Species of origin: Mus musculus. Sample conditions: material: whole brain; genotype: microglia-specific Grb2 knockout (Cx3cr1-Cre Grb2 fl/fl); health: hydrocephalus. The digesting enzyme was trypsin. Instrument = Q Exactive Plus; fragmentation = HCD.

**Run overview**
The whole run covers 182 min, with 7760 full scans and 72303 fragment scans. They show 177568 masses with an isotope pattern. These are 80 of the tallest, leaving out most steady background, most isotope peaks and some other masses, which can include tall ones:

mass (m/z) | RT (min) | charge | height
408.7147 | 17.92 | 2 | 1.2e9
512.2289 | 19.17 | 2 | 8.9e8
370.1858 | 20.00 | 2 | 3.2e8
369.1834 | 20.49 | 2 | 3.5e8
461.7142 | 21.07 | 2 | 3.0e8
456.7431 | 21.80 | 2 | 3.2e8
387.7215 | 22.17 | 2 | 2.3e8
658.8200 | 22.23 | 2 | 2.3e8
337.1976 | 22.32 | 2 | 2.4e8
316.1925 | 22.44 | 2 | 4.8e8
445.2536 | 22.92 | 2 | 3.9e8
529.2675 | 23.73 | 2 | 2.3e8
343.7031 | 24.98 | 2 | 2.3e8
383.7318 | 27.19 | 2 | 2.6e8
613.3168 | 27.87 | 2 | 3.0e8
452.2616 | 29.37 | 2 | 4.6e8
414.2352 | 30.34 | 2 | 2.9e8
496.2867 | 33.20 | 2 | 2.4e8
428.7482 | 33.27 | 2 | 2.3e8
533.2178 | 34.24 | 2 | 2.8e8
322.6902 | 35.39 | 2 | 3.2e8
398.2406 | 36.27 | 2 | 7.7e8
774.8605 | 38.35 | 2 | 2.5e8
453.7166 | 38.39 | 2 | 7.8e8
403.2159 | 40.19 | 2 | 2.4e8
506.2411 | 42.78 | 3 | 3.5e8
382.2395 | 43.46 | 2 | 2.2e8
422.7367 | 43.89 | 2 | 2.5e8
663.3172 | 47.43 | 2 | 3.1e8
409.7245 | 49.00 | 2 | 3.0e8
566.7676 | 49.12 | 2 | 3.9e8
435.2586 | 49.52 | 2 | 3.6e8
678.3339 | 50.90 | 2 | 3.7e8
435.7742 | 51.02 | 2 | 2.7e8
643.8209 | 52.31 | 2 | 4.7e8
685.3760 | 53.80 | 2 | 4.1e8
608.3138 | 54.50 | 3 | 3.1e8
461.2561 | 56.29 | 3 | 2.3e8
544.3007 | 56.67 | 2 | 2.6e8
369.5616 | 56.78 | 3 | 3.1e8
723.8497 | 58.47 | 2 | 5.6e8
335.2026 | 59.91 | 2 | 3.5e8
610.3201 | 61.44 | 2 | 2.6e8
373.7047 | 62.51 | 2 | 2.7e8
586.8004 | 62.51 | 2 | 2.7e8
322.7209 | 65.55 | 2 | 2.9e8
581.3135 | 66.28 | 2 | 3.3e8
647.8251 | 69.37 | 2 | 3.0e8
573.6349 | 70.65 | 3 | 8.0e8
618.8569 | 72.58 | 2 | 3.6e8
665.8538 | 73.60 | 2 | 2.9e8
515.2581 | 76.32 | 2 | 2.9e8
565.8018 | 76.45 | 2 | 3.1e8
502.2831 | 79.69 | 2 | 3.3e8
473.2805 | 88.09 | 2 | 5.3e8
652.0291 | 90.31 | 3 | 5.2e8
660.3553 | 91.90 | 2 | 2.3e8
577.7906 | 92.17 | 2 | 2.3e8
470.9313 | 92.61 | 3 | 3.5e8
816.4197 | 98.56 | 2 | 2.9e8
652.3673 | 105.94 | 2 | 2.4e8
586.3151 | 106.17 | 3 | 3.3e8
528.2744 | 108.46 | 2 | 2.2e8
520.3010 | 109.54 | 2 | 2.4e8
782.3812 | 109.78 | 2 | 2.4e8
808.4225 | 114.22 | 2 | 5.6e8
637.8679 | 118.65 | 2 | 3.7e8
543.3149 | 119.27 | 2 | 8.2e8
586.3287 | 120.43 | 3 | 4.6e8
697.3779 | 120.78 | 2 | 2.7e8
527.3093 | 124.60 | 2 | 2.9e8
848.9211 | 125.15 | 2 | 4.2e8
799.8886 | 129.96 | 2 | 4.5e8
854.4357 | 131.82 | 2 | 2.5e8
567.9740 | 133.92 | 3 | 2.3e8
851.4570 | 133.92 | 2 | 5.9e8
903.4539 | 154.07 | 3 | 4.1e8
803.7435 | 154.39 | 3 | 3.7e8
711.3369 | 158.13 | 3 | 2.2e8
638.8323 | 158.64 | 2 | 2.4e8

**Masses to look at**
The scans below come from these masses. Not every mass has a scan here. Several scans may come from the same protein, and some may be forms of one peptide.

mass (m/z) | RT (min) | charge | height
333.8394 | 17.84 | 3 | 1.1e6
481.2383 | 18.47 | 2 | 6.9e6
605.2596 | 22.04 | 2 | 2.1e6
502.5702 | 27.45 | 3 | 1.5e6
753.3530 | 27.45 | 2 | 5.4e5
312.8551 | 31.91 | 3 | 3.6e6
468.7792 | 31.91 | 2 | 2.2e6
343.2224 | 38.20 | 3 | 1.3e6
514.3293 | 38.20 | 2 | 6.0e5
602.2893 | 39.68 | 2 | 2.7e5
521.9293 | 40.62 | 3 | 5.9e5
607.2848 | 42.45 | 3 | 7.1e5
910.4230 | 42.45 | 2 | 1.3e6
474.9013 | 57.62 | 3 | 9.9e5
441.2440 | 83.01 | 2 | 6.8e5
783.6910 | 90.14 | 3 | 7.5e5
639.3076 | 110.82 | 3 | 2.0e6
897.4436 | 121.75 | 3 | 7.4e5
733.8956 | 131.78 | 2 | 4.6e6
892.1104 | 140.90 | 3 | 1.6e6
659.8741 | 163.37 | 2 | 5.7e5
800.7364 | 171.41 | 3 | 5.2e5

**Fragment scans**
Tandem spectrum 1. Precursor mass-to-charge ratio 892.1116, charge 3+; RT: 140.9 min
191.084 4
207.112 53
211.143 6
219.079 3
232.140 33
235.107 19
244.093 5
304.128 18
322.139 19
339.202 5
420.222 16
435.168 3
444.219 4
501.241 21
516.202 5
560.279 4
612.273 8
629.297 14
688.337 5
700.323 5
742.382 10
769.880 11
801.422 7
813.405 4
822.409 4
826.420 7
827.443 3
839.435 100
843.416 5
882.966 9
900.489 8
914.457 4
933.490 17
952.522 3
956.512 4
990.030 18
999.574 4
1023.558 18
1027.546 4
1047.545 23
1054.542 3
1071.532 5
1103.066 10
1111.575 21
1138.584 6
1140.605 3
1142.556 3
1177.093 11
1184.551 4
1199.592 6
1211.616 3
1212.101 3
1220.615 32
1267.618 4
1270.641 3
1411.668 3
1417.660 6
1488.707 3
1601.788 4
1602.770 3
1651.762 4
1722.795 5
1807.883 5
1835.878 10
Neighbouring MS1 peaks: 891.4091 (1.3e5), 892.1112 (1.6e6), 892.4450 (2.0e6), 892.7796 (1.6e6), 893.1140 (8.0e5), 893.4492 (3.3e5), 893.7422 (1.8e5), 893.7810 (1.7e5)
Suggested sequence: SFSMQDLTLIRDEDALPLQGPDGR
How sure: secure
Other possibilities: nothing close
Protein: Receptor expression-enhancing protein 2 (Reep2, Q8VCD6)
Peaks accounted for: {"839.435": "y8+", "207.112": "a2+", "232.140": "y2+", "1220.615": "y22++", "1047.545": "y19++", "1111.575": "y20++", "501.241": "y5+", "322.139": "b3+", "235.107": "b2+", "1023.558": "y10+", "990.030": "y18++", "304.128": "b3-H2O+", "933.490": "y17++", "420.222": "y8++", "629.297": "y6+", "1177.093": "y21++", "769.880": "y14++", "1103.066": "y20-NH3++", "1835.878": "b16+", "742.382": "y7+", "882.966": "y16++", "612.273": "y6-NH3+", "826.420": "y15++", "211.143": "internal-LP", "1138.584": "y11+", "339.202": "internal-PLQ", "1722.795": "b15+", "244.093": "internal-QD", "1807.883": "a16+", "516.202": "internal-RDED", "444.219": "y4+", "1651.762": "b14+", "822.409": "y8-NH3+", "191.084": "internal-SM-CO", "1267.618": "y12+", "952.522": "y9+", "219.079": "internal-SM", "435.168": "b4-H2O+", "1212.101": "y22-NH3++"}

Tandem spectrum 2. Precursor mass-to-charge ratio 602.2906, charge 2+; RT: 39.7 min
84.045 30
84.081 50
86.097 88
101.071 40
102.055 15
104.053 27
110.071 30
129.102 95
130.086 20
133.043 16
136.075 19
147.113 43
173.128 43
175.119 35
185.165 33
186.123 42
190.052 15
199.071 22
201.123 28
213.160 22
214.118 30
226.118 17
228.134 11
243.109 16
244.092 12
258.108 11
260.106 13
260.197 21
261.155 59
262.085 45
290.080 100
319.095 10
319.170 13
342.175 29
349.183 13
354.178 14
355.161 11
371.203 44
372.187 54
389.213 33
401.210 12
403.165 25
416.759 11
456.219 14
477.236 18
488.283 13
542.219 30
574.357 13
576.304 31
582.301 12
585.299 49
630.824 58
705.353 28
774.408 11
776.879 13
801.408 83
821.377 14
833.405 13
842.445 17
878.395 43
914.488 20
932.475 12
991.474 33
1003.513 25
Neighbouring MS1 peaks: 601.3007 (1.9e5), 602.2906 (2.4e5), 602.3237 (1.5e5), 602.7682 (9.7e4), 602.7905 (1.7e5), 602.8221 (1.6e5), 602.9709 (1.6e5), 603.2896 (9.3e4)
Suggested sequence: C[Carbamidomethyl]ELPQNSDIK
How sure: probable
Other possibilities: nothing close
Protein: E3 SUMO-protein ligase RanBP2 (Ranbp2, Q9ERU9)
Peaks accounted for: {"290.080": "b2+", "129.102": "y1-H2O+", "86.097": "imm L/I", "801.408": "y7+", "84.081": "imm K-NH3", "262.085": "a2+", "147.113": "y1+", "101.071": "imm Q", "576.304": "y5+", "84.045": "imm E-H2O", "542.219": "internal-PQNSD", "403.165": "b3+", "260.197": "y2+", "130.086": "y1-NH3+", "914.488": "y8+", "133.043": "a1+", "102.055": "imm E", "401.210": "y7++"}

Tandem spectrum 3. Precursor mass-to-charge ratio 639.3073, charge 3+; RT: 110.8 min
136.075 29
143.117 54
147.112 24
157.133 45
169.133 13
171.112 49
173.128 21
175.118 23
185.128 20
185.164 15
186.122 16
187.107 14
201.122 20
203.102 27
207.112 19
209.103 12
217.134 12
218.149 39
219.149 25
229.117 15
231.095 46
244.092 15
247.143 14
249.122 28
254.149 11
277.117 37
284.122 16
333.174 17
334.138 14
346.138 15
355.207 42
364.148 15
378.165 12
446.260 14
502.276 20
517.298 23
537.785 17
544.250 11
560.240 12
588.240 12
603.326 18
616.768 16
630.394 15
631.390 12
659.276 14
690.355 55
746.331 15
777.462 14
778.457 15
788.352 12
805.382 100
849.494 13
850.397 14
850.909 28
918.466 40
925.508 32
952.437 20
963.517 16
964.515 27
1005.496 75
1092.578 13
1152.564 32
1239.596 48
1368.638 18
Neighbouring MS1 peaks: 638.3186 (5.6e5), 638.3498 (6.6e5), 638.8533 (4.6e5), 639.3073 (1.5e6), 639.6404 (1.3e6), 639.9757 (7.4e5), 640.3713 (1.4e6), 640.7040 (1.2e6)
Suggested sequence: VATEFESFSLDSTFHAK
How sure: secure
Other possibilities: nothing close
Protein: Caspase-3 (Casp3, P70677)
Peaks accounted for: {"805.382": "y7+", "1005.496": "y9+", "690.355": "y6+", "143.117": "a2+", "171.112": "b2+", "1239.596": "y11+", "231.095": "internal-TE", "355.207": "y3+", "918.466": "y8+", "218.149": "y2+", "277.117": "internal-EF", "1152.564": "y10+", "249.122": "internal-TF", "203.102": "internal-TE-CO", "147.112": "y1+", "502.276": "y4+", "201.122": "y2-NH3+", "603.326": "y5+", "1368.638": "y12+", "346.138": "internal-FES-H2O", "746.331": "b7-H2O+", "229.117": "internal-LD", "364.148": "internal-FES", "209.103": "internal-HA", "788.352": "y7-NH3+", "378.165": "internal-TEF", "254.149": "b3-H2O+"}

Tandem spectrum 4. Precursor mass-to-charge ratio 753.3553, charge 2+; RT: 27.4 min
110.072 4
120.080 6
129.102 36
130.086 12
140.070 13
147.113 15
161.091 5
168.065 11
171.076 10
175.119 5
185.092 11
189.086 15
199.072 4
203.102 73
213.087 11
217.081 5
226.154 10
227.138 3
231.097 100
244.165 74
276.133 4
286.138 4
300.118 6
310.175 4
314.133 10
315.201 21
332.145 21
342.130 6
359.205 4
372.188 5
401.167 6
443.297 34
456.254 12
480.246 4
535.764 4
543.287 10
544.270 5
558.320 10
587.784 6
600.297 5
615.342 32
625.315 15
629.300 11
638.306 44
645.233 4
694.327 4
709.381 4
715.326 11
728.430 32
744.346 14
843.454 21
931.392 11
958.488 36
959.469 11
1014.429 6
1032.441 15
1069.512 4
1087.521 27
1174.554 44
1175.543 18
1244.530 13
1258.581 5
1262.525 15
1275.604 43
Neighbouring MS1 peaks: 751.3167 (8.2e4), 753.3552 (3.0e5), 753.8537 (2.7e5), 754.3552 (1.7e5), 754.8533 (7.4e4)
Suggested sequence: TETSEDDLGDKAPK
How sure: secure
Other possibilities: nothing close
Protein: Receptor expression-enhancing protein 2 (Reep2, Q8VCD6)
Peaks accounted for: {"231.097": "b2+", "244.165": "y2+", "203.102": "a2+", "638.306": "y12++", "1174.554": "y11+", "1275.604": "y12+", "958.488": "y9+", "129.102": "y1-H2O+", "443.297": "y4+", "728.430": "y7+", "615.342": "y6+", "1087.521": "y10+", "332.145": "b3+", "843.454": "y8+", "315.201": "y3+", "189.086": "internal-TS", "1262.525": "b12+", "147.113": "y1+", "744.346": "precursor-H2O++", "1244.530": "b12-H2O+", "130.086": "y1-NH3+", "213.087": "b2-H2O+", "629.300": "y12-H2O++", "558.320": "y5+", "226.154": "y2-H2O+", "314.133": "b3-H2O+", "171.076": "internal-TS-H2O", "587.784": "y11++", "401.167": "b4-H2O+", "372.188": "internal-GDKA", "544.270": "y10++", "217.081": "internal-SE", "161.091": "internal-TS-CO", "1258.581": "y12-NH3+", "645.233": "b6-H2O+", "199.072": "internal-SE-H2O", "286.138": "internal-DLG", "1069.512": "y10-H2O+", "227.138": "y2-NH3+"}

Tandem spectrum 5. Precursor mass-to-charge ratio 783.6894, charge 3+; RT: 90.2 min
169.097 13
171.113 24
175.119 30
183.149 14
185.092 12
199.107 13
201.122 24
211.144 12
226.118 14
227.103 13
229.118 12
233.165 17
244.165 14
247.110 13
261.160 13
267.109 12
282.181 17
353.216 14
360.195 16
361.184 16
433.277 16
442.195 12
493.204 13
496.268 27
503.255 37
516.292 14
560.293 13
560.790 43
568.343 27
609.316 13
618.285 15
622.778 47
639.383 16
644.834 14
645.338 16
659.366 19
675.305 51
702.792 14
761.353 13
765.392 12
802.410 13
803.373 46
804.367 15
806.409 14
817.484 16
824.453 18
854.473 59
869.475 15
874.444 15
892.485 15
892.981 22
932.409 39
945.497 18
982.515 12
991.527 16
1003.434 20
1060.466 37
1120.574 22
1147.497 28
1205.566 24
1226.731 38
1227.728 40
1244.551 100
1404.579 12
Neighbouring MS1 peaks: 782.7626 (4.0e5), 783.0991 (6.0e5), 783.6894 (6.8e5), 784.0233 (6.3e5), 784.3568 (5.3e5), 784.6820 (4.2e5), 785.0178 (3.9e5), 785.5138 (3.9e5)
Suggested sequence: FLC[Carbamidomethyl]TPLAAAC[Carbamidomethyl]PSGAEQGDAAGER
How sure: secure
Other possibilities: nothing close
Protein: Neuronal pentraxin receptor (Nptxr, Q99J85)
Peaks accounted for: {"1244.551": "y13+", "675.305": "y7+", "622.778": "y13++", "932.409": "y9+", "1060.466": "y11+", "503.255": "y5+", "175.119": "y1+", "1147.497": "y12+", "1003.434": "y10+", "282.181": "internal-PLA", "233.165": "a2+", "361.184": "y3+", "874.444": "b8+", "618.285": "y6+", "702.792": "y14++", "353.216": "internal-PLAA", "261.160": "b2+", "1404.579": "y14+", "442.195": "internal-PSGAE"}

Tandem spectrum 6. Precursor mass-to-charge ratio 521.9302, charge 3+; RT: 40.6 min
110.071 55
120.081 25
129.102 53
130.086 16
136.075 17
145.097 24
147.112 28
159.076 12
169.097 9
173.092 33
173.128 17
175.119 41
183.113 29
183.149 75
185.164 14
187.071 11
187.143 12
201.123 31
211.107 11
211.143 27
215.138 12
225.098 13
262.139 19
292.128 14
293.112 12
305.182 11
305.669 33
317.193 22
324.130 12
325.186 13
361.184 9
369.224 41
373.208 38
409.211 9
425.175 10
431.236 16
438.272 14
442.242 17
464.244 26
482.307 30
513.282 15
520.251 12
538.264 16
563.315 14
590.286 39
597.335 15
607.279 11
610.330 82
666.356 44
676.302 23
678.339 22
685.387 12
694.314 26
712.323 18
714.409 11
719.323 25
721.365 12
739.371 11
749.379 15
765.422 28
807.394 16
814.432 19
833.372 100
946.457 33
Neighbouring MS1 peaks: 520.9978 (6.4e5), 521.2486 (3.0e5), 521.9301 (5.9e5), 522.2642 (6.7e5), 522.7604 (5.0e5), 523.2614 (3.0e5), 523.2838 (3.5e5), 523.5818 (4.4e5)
Suggested sequence: ADHTLSSLEPAHSAK
How sure: secure
Other possibilities: nothing close
Protein: BRO1 domain-containing protein BROX (Brox, Q8K2Q7)
Peaks accounted for: {"610.330": "y6+", "110.071": "imm H", "129.102": "y1-H2O+", "305.669": "y6++", "201.123": "y2-NH3+", "147.112": "y1+", "694.314": "b7-H2O+", "712.323": "b7+", "442.242": "y4+", "130.086": "y1-NH3+", "807.394": "b8-H2O+", "538.264": "b5+", "513.282": "y5+", "159.076": "a2+", "324.130": "b3+", "721.365": "y7-H2O+", "520.251": "b5-H2O+", "187.071": "b2+", "305.182": "y3+", "607.279": "b6-H2O+", "739.371": "y7+", "425.175": "b4+", "361.184": "y7-H2O++"}

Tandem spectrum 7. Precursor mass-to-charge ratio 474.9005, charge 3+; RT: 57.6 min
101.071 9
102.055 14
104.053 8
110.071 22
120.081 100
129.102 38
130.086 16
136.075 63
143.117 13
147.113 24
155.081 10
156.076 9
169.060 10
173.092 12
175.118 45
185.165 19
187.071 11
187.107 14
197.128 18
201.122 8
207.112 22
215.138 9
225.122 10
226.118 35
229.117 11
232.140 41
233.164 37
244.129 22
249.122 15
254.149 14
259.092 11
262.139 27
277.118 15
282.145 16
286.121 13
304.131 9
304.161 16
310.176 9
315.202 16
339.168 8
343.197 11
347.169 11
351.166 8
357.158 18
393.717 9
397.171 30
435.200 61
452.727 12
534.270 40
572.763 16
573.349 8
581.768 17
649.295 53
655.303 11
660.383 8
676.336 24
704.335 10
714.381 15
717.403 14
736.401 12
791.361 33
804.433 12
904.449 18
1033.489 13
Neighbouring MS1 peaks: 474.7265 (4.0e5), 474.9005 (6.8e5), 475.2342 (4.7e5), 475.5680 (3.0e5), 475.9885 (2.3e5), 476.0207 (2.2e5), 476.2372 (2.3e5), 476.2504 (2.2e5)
Suggested sequence: LFEELDSNKDGR
How sure: secure
Other possibilities: nothing close
Protein: Mitochondrial adenyl nucleotide antiporter SLC25A23 (Slc25a23, Q6GQS1)
Peaks accounted for: {"120.081": "imm F", "175.118": "y1+", "232.140": "y2+", "233.164": "a2+", "791.361": "y7+", "676.336": "y6+", "904.449": "y8+", "581.768": "y10++", "572.763": "y10-H2O++", "102.055": "imm E", "1033.489": "y9+", "452.727": "y8++", "347.169": "y3+", "655.303": "y11++"}

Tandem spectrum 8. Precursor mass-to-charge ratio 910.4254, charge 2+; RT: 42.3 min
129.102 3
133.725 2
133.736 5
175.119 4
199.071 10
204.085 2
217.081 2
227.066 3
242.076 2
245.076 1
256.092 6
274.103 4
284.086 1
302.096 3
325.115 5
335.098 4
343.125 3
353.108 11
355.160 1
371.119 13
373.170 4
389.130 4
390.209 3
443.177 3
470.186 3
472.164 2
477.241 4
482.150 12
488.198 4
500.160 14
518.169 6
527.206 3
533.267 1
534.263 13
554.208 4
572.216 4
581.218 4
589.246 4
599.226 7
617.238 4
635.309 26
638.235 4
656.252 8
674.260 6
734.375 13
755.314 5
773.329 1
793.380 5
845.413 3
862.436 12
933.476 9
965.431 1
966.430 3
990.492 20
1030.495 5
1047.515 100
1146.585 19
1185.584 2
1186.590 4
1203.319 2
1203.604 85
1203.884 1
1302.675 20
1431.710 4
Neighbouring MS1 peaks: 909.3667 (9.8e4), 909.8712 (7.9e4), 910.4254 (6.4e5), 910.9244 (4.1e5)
Suggested sequence: EDGSEVGVGGAQVTGSNTR
How sure: secure
Other possibilities: nothing close
Protein: Cullin-3 (Cul3, Q9JLV5)
Peaks accounted for: {"1047.515": "y11+", "1203.604": "y13+", "635.309": "y6+", "990.492": "y10+", "1302.675": "y14+", "1146.585": "y12+", "500.160": "b5-H2O+", "734.375": "y7+", "371.119": "b4-H2O+", "534.263": "y5+", "862.436": "y8+", "933.476": "y9+", "656.252": "b7-H2O+", "599.226": "b6-H2O+", "518.169": "b5+", "674.260": "b7+", "1030.495": "y11-NH3+", "755.314": "b8-H2O+", "274.103": "a3+", "589.246": "a6+", "389.130": "b4+", "1431.710": "y15+", "373.170": "internal-GSEV", "477.241": "y4+", "617.238": "b6+", "1186.590": "y13-NH3+", "175.119": "y1+", "227.066": "b2-H2O+", "390.209": "y3+", "302.096": "b3+", "845.413": "y8-NH3+", "217.081": "a2+", "1185.584": "y13-H2O+", "245.076": "b2+", "773.329": "b8+", "284.086": "b3-H2O+"}

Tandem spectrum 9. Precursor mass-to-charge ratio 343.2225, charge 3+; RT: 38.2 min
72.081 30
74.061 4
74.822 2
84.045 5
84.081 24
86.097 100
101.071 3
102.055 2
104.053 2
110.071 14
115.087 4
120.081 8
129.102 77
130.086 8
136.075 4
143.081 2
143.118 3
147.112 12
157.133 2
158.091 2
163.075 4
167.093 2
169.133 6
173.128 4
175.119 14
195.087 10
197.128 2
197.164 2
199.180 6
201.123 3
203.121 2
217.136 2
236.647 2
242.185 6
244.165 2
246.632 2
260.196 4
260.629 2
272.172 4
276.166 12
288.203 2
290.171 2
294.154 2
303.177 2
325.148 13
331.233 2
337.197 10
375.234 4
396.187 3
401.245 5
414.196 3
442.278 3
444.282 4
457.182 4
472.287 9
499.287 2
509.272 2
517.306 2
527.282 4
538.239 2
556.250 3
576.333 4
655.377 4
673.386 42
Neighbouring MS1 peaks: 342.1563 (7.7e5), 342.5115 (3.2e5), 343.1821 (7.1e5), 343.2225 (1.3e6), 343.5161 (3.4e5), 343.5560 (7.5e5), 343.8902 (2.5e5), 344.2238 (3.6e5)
Suggested sequence: ILKPGSTALK
How sure: secure
Other possibilities: nothing close
Protein: CAP-Gly domain-containing linker protein 1 (Clip1, Q922J3)
Peaks accounted for: {"86.097": "imm L/I", "129.102": "y1-H2O+", "673.386": "y7+", "84.081": "imm K-NH3", "147.112": "y1+", "337.197": "y7++", "130.086": "y1-NH3+", "199.180": "a2+", "242.185": "y2-H2O+", "169.133": "b3-H2O++", "401.245": "y8++", "74.061": "y1++", "260.196": "y2+", "527.282": "internal-PGSTAL", "576.333": "y6+", "655.377": "y7-H2O+", "414.196": "internal-PGSTA", "331.233": "y3+"}

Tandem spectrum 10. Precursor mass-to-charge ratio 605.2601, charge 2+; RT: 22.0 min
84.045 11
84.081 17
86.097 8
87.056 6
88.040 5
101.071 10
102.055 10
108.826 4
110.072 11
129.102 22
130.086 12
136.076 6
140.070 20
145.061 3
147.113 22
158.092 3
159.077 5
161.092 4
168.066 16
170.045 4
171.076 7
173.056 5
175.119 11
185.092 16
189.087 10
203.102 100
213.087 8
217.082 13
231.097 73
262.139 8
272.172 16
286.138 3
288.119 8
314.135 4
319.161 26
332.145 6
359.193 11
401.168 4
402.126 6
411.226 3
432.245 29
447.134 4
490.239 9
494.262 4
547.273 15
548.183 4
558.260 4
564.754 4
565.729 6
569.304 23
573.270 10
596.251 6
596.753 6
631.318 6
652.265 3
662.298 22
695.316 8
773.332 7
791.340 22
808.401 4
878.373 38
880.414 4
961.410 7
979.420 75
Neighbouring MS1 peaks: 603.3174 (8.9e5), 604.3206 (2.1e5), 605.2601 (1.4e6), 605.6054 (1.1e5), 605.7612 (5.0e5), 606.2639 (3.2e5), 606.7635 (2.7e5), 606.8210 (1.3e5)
Against scan 4, this peptide measures about 296.19 Da lighter. Recurring here: that scan's b2+, b3+ and y1+. Moved by the same mass: scan 4's y7+ to 432.245 (y4+ here), y8+ to 547.273 (y5+ here), y9+ to 662.298 (y6+ here), y10+ to 791.340 (y7+ here), y11+ to 878.373 (y8+ here).
Suggested sequence: TETSEDDLGDK
How sure: secure
Other possibilities: nothing close
Protein: Receptor expression-enhancing protein 2 (Reep2, Q8VCD6)
Peaks accounted for: {"203.102": "a2+", "979.420": "y9+", "231.097": "b2+", "878.373": "y8+", "432.245": "y4+", "319.161": "y3+", "147.113": "y1+", "129.102": "y1-H2O+", "662.298": "y6+", "791.340": "y7+", "84.081": "imm K-NH3", "547.273": "y5+", "217.082": "internal-SE", "130.086": "y1-NH3+", "84.045": "imm E-H2O", "189.087": "internal-TS", "102.055": "imm E", "86.097": "imm L/I", "262.139": "y2+", "213.087": "b2-H2O+", "171.076": "internal-TS-H2O", "773.332": "y7-H2O+", "961.410": "y9-H2O+", "596.753": "precursor-H2O++ iso1", "332.145": "b3+", "596.251": "precursor-H2O++", "88.040": "imm D", "173.056": "internal-GD", "447.134": "internal-SEDD", "161.092": "internal-TS-CO", "314.135": "b3-H2O+", "401.168": "b4-H2O+", "286.138": "internal-DLG", "145.061": "internal-GD-CO"}

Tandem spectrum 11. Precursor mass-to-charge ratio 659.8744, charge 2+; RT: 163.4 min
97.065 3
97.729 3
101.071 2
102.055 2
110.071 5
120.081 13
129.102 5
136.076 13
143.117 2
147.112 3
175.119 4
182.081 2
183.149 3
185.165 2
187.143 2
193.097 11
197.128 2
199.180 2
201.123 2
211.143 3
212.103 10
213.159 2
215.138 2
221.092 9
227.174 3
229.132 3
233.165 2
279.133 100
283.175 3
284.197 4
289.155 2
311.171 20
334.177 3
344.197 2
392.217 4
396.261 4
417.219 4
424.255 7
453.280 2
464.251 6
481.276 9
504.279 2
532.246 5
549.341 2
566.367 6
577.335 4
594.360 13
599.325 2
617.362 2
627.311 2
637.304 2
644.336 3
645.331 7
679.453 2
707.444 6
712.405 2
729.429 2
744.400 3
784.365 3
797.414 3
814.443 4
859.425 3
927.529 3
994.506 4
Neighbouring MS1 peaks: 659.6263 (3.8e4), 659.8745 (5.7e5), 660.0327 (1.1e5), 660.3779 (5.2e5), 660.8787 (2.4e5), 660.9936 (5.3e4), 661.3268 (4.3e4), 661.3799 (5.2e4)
Suggested sequence: GYLPNVLGIIPY
How sure: secure
Other possibilities: nothing close
Protein: Mitochondrial adenyl nucleotide antiporter SLC25A23 (Slc25a23, Q6GQS1)
Peaks accounted for: {"279.133": "y2+", "311.171": "internal-PNV", "594.360": "internal-PNVLGI", "136.076": "imm Y", "193.097": "a2+", "212.103": "internal-PN", "481.276": "internal-PNVLG", "221.092": "b2+", "424.255": "internal-LPNV", "284.197": "internal-LGI", "814.443": "b8+", "392.217": "y3+", "183.149": "internal-LP-CO", "644.336": "b6+", "211.143": "internal-LP", "334.177": "b3+", "797.414": "b8-NH3+", "927.529": "b9+", "227.174": "internal-II", "185.165": "internal-VL-CO", "627.311": "b6-NH3+", "182.081": "y1+", "199.180": "internal-II-CO", "213.159": "internal-VL"}

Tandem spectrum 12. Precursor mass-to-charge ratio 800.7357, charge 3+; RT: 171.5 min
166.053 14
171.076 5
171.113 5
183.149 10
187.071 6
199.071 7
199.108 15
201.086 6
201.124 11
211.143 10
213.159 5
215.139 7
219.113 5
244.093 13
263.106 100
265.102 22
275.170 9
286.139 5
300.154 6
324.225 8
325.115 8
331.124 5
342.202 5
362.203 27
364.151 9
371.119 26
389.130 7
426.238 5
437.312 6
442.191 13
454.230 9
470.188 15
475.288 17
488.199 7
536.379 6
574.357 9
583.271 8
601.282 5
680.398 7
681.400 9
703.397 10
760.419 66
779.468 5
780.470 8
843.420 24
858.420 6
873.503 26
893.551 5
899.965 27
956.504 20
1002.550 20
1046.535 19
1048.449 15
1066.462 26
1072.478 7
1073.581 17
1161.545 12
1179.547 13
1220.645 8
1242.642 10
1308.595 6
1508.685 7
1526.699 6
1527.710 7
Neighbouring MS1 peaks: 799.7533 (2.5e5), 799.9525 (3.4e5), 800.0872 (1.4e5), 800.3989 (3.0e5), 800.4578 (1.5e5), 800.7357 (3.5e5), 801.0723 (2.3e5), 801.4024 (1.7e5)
Suggested sequence: no peptide assigned

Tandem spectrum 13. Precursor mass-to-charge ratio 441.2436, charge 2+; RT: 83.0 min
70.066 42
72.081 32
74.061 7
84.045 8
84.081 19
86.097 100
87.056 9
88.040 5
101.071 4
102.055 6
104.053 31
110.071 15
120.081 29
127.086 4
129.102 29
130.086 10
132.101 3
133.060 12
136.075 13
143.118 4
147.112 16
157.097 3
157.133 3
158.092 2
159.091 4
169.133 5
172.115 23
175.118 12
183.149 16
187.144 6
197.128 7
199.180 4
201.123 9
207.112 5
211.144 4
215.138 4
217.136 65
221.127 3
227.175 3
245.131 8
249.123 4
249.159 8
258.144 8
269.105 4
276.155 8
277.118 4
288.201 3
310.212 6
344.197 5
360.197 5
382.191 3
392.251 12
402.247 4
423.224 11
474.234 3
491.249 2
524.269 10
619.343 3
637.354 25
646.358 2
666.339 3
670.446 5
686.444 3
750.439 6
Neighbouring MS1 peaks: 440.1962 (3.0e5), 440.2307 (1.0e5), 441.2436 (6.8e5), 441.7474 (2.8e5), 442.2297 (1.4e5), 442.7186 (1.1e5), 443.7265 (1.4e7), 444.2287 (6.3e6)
Suggested sequence: MILTFEK
How sure: secure
Other possibilities: nothing close
Protein: Beta-catenin-like protein 1 (Ctnnbl1, Q9CWL8)
Peaks accounted for: {"86.097": "imm L/I", "217.136": "a2+", "104.053": "imm M", "129.102": "y1-H2O+", "120.081": "imm F", "637.354": "y5+", "84.081": "imm K-NH3", "147.112": "y1+", "423.224": "y3+", "130.086": "y1-NH3+", "524.269": "y4+", "245.131": "b2+", "276.155": "y2+", "258.144": "y2-H2O+", "84.045": "imm E-H2O", "197.128": "internal-LT-H2O", "74.061": "imm T", "187.144": "internal-LT-CO", "102.055": "imm E", "750.439": "y6+", "249.123": "internal-TF", "277.118": "internal-FE", "215.138": "internal-LT", "199.180": "internal-IL-CO", "619.343": "y5-H2O+", "227.175": "internal-IL", "221.127": "internal-TF-CO", "491.249": "internal-LTFE"}

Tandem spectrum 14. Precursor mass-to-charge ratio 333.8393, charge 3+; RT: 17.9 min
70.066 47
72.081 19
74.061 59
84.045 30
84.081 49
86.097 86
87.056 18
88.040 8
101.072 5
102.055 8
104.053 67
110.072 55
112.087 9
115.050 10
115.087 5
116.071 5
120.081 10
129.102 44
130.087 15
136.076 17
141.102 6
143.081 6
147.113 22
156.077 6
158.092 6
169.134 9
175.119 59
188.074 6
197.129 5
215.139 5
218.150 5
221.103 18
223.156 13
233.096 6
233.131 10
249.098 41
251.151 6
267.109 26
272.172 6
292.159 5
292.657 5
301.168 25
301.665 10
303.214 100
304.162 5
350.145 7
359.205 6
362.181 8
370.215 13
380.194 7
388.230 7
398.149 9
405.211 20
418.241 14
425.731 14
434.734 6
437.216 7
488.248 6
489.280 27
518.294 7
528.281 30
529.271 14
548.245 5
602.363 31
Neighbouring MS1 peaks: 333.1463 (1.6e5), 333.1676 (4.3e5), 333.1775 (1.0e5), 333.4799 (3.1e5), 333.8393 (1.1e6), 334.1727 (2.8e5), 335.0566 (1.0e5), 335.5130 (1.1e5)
Suggested sequence: MEHIADKR
How sure: secure
Other possibilities: nothing close
Protein: ATP-sensitive inward rectifier potassium channel 10 (Kcnj10, Q9JM63)
Peaks accounted for: {"303.214": "y2+", "86.097": "imm L/I", "104.053": "imm M", "175.119": "y1+", "110.072": "imm H", "84.081": "imm K-NH3", "249.098": "internal-EH-H2O", "602.363": "y5+", "84.045": "imm E-H2O", "489.280": "y4+", "267.109": "internal-EH", "418.241": "y3+", "425.731": "y7-H2O++", "223.156": "internal-HI-CO", "370.215": "y6++", "398.149": "b3+", "112.087": "imm R-NH3", "88.040": "imm D", "102.055": "imm E", "362.181": "internal-EHI-H2O", "380.194": "internal-EHI", "437.216": "internal-HIAD", "434.734": "y7++", "251.151": "internal-HI", "158.092": "y1-NH3+", "233.096": "a2+"}

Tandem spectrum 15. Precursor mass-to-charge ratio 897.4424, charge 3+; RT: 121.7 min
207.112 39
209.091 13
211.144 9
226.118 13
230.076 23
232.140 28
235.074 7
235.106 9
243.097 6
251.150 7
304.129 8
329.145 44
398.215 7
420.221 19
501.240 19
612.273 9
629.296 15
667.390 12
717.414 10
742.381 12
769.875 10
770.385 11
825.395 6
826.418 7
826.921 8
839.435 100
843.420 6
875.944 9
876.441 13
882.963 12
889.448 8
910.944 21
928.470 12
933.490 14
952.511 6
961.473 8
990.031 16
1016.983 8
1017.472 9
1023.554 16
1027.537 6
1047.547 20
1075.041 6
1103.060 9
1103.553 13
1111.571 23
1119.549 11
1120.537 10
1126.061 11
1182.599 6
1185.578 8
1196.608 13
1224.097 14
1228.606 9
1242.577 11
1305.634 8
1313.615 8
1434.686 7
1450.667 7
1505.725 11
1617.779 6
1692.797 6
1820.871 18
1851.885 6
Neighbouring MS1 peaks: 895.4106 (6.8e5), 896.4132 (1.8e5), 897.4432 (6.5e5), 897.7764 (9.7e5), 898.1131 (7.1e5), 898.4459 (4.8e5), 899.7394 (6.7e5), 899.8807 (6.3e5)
Against scan 1, the neutral mass is about 15.99 Da heavier. The peaks in common include scan 1's y10+, y14++, y15++, y16++, y17++, y18++, y19++ and y20++. Moved by the same mass, divided by the ion's charge: scan 1's b16+ to 1851.885, y22++ to 1228.606.
Suggested sequence: SFSM[Oxidation]QDLTLIRDEDALPLQGPDGR
How sure: secure
Other possibilities: nothing close
Protein: Receptor expression-enhancing protein 2 (Reep2, Q8VCD6)
Peaks accounted for: {"839.435": "y8+", "207.112": "a2+", "232.140": "y2+", "1111.571": "y20++", "1047.547": "y19++", "420.221": "y8++", "501.240": "y5+", "1023.554": "y10+", "990.031": "y18++", "629.296": "y6+", "933.490": "y17++", "1196.608": "y22-CH4SO++", "1103.553": "y20-NH3++ iso1", "882.963": "y16++", "742.381": "y7+", "769.875": "y14++", "1228.606": "y22++", "211.144": "internal-LP", "235.106": "b2+", "612.273": "y6-NH3+", "1103.060": "y20-NH3++", "304.129": "b3-H2O+", "826.921": "y15++ iso1", "826.418": "y15++", "235.074": "internal-SM[Oxidation]", "1851.885": "b16+", "952.511": "y9+"}

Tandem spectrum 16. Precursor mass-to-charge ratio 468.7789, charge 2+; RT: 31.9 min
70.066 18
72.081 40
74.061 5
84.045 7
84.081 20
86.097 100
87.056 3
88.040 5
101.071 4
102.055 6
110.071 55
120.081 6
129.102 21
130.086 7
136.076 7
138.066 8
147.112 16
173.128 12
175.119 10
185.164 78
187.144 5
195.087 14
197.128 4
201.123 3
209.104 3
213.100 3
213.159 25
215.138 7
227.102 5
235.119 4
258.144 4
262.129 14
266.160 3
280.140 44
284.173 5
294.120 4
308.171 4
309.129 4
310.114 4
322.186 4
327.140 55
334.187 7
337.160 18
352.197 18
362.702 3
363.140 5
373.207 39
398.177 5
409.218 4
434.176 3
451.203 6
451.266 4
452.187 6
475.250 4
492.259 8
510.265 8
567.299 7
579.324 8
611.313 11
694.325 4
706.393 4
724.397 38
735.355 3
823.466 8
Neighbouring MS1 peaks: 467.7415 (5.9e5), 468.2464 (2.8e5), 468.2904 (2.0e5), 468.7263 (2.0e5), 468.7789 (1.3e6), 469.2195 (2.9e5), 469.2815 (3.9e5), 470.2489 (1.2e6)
Suggested sequence: LVLTHPEK
How sure: secure
Other possibilities: nothing close
Protein: Protein disulfide-isomerase A4 (Pdia4, P08003)
Peaks accounted for: {"86.097": "imm L/I", "185.164": "a2+", "110.071": "imm H", "72.081": "imm V", "373.207": "y3+", "724.397": "y6+", "213.159": "b2+", "129.102": "y1-H2O+", "84.081": "imm K-NH3", "70.066": "imm P", "352.197": "internal-LTH", "147.112": "y1+", "611.313": "y5+", "823.466": "y7+", "510.265": "y4+", "492.259": "y4-H2O+", "130.086": "y1-NH3+", "215.138": "internal-LT", "84.045": "imm E-H2O", "334.187": "internal-LTH-H2O", "102.055": "imm E", "227.102": "internal-PE", "187.144": "internal-LT-CO", "74.061": "imm T", "258.144": "y2-H2O+", "706.393": "y6-H2O+", "451.266": "internal-VLTH", "235.119": "internal-HP", "197.128": "internal-LT-H2O", "362.702": "y6++"}

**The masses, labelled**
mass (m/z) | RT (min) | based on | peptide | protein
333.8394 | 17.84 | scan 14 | MEHIADKR | Kcnj10
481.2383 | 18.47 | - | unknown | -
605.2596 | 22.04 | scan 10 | TETSEDDLGDK | Reep2
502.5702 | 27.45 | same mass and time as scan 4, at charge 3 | TETSEDDLGDKAPK | Reep2
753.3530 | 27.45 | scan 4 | TETSEDDLGDKAPK | Reep2
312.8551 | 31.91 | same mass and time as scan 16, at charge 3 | LVLTHPEK | Pdia4
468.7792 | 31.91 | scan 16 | LVLTHPEK | Pdia4
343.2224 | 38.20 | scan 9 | ILKPGSTALK | Clip1
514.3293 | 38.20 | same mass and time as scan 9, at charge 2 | ILKPGSTALK | Clip1
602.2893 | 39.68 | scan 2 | C[Carbamidomethyl]ELPQNSDIK | Ranbp2
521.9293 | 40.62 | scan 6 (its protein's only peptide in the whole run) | ADHTLSSLEPAHSAK | Brox (rests on one peptide)
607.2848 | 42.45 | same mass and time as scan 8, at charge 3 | EDGSEVGVGGAQVTGSNTR | Cul3
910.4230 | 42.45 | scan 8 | EDGSEVGVGGAQVTGSNTR | Cul3
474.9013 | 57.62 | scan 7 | LFEELDSNKDGR | Slc25a23
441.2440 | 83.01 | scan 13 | MILTFEK | Ctnnbl1
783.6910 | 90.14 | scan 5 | FLC[Carbamidomethyl]TPLAAAC[Carbamidomethyl]PSGAEQGDAAGER | Nptxr
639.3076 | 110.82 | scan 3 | VATEFESFSLDSTFHAK | Casp3
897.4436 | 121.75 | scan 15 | SFSM[Oxidation]QDLTLIRDEDALPLQGPDGR | Reep2
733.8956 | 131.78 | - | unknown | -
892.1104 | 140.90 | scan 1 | SFSMQDLTLIRDEDALPLQGPDGR | Reep2
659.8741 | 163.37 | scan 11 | GYLPNVLGIIPY | Slc25a23
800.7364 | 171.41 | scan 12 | unknown | -

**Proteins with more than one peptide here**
- Scans 1, 4, 10 and 15: 3 peptides of Receptor expression-enhancing protein 2 (Reep2, Q8VCD6). These scans cover residues 150-173 and 207-220 of its 254 residues.
- Scans 7 and 11: 2 peptides of Mitochondrial adenyl nucleotide antiporter SLC25A23 (Slc25a23, Q6GQS1). These scans cover residues 17-28 and 336-347 of its 467 residues.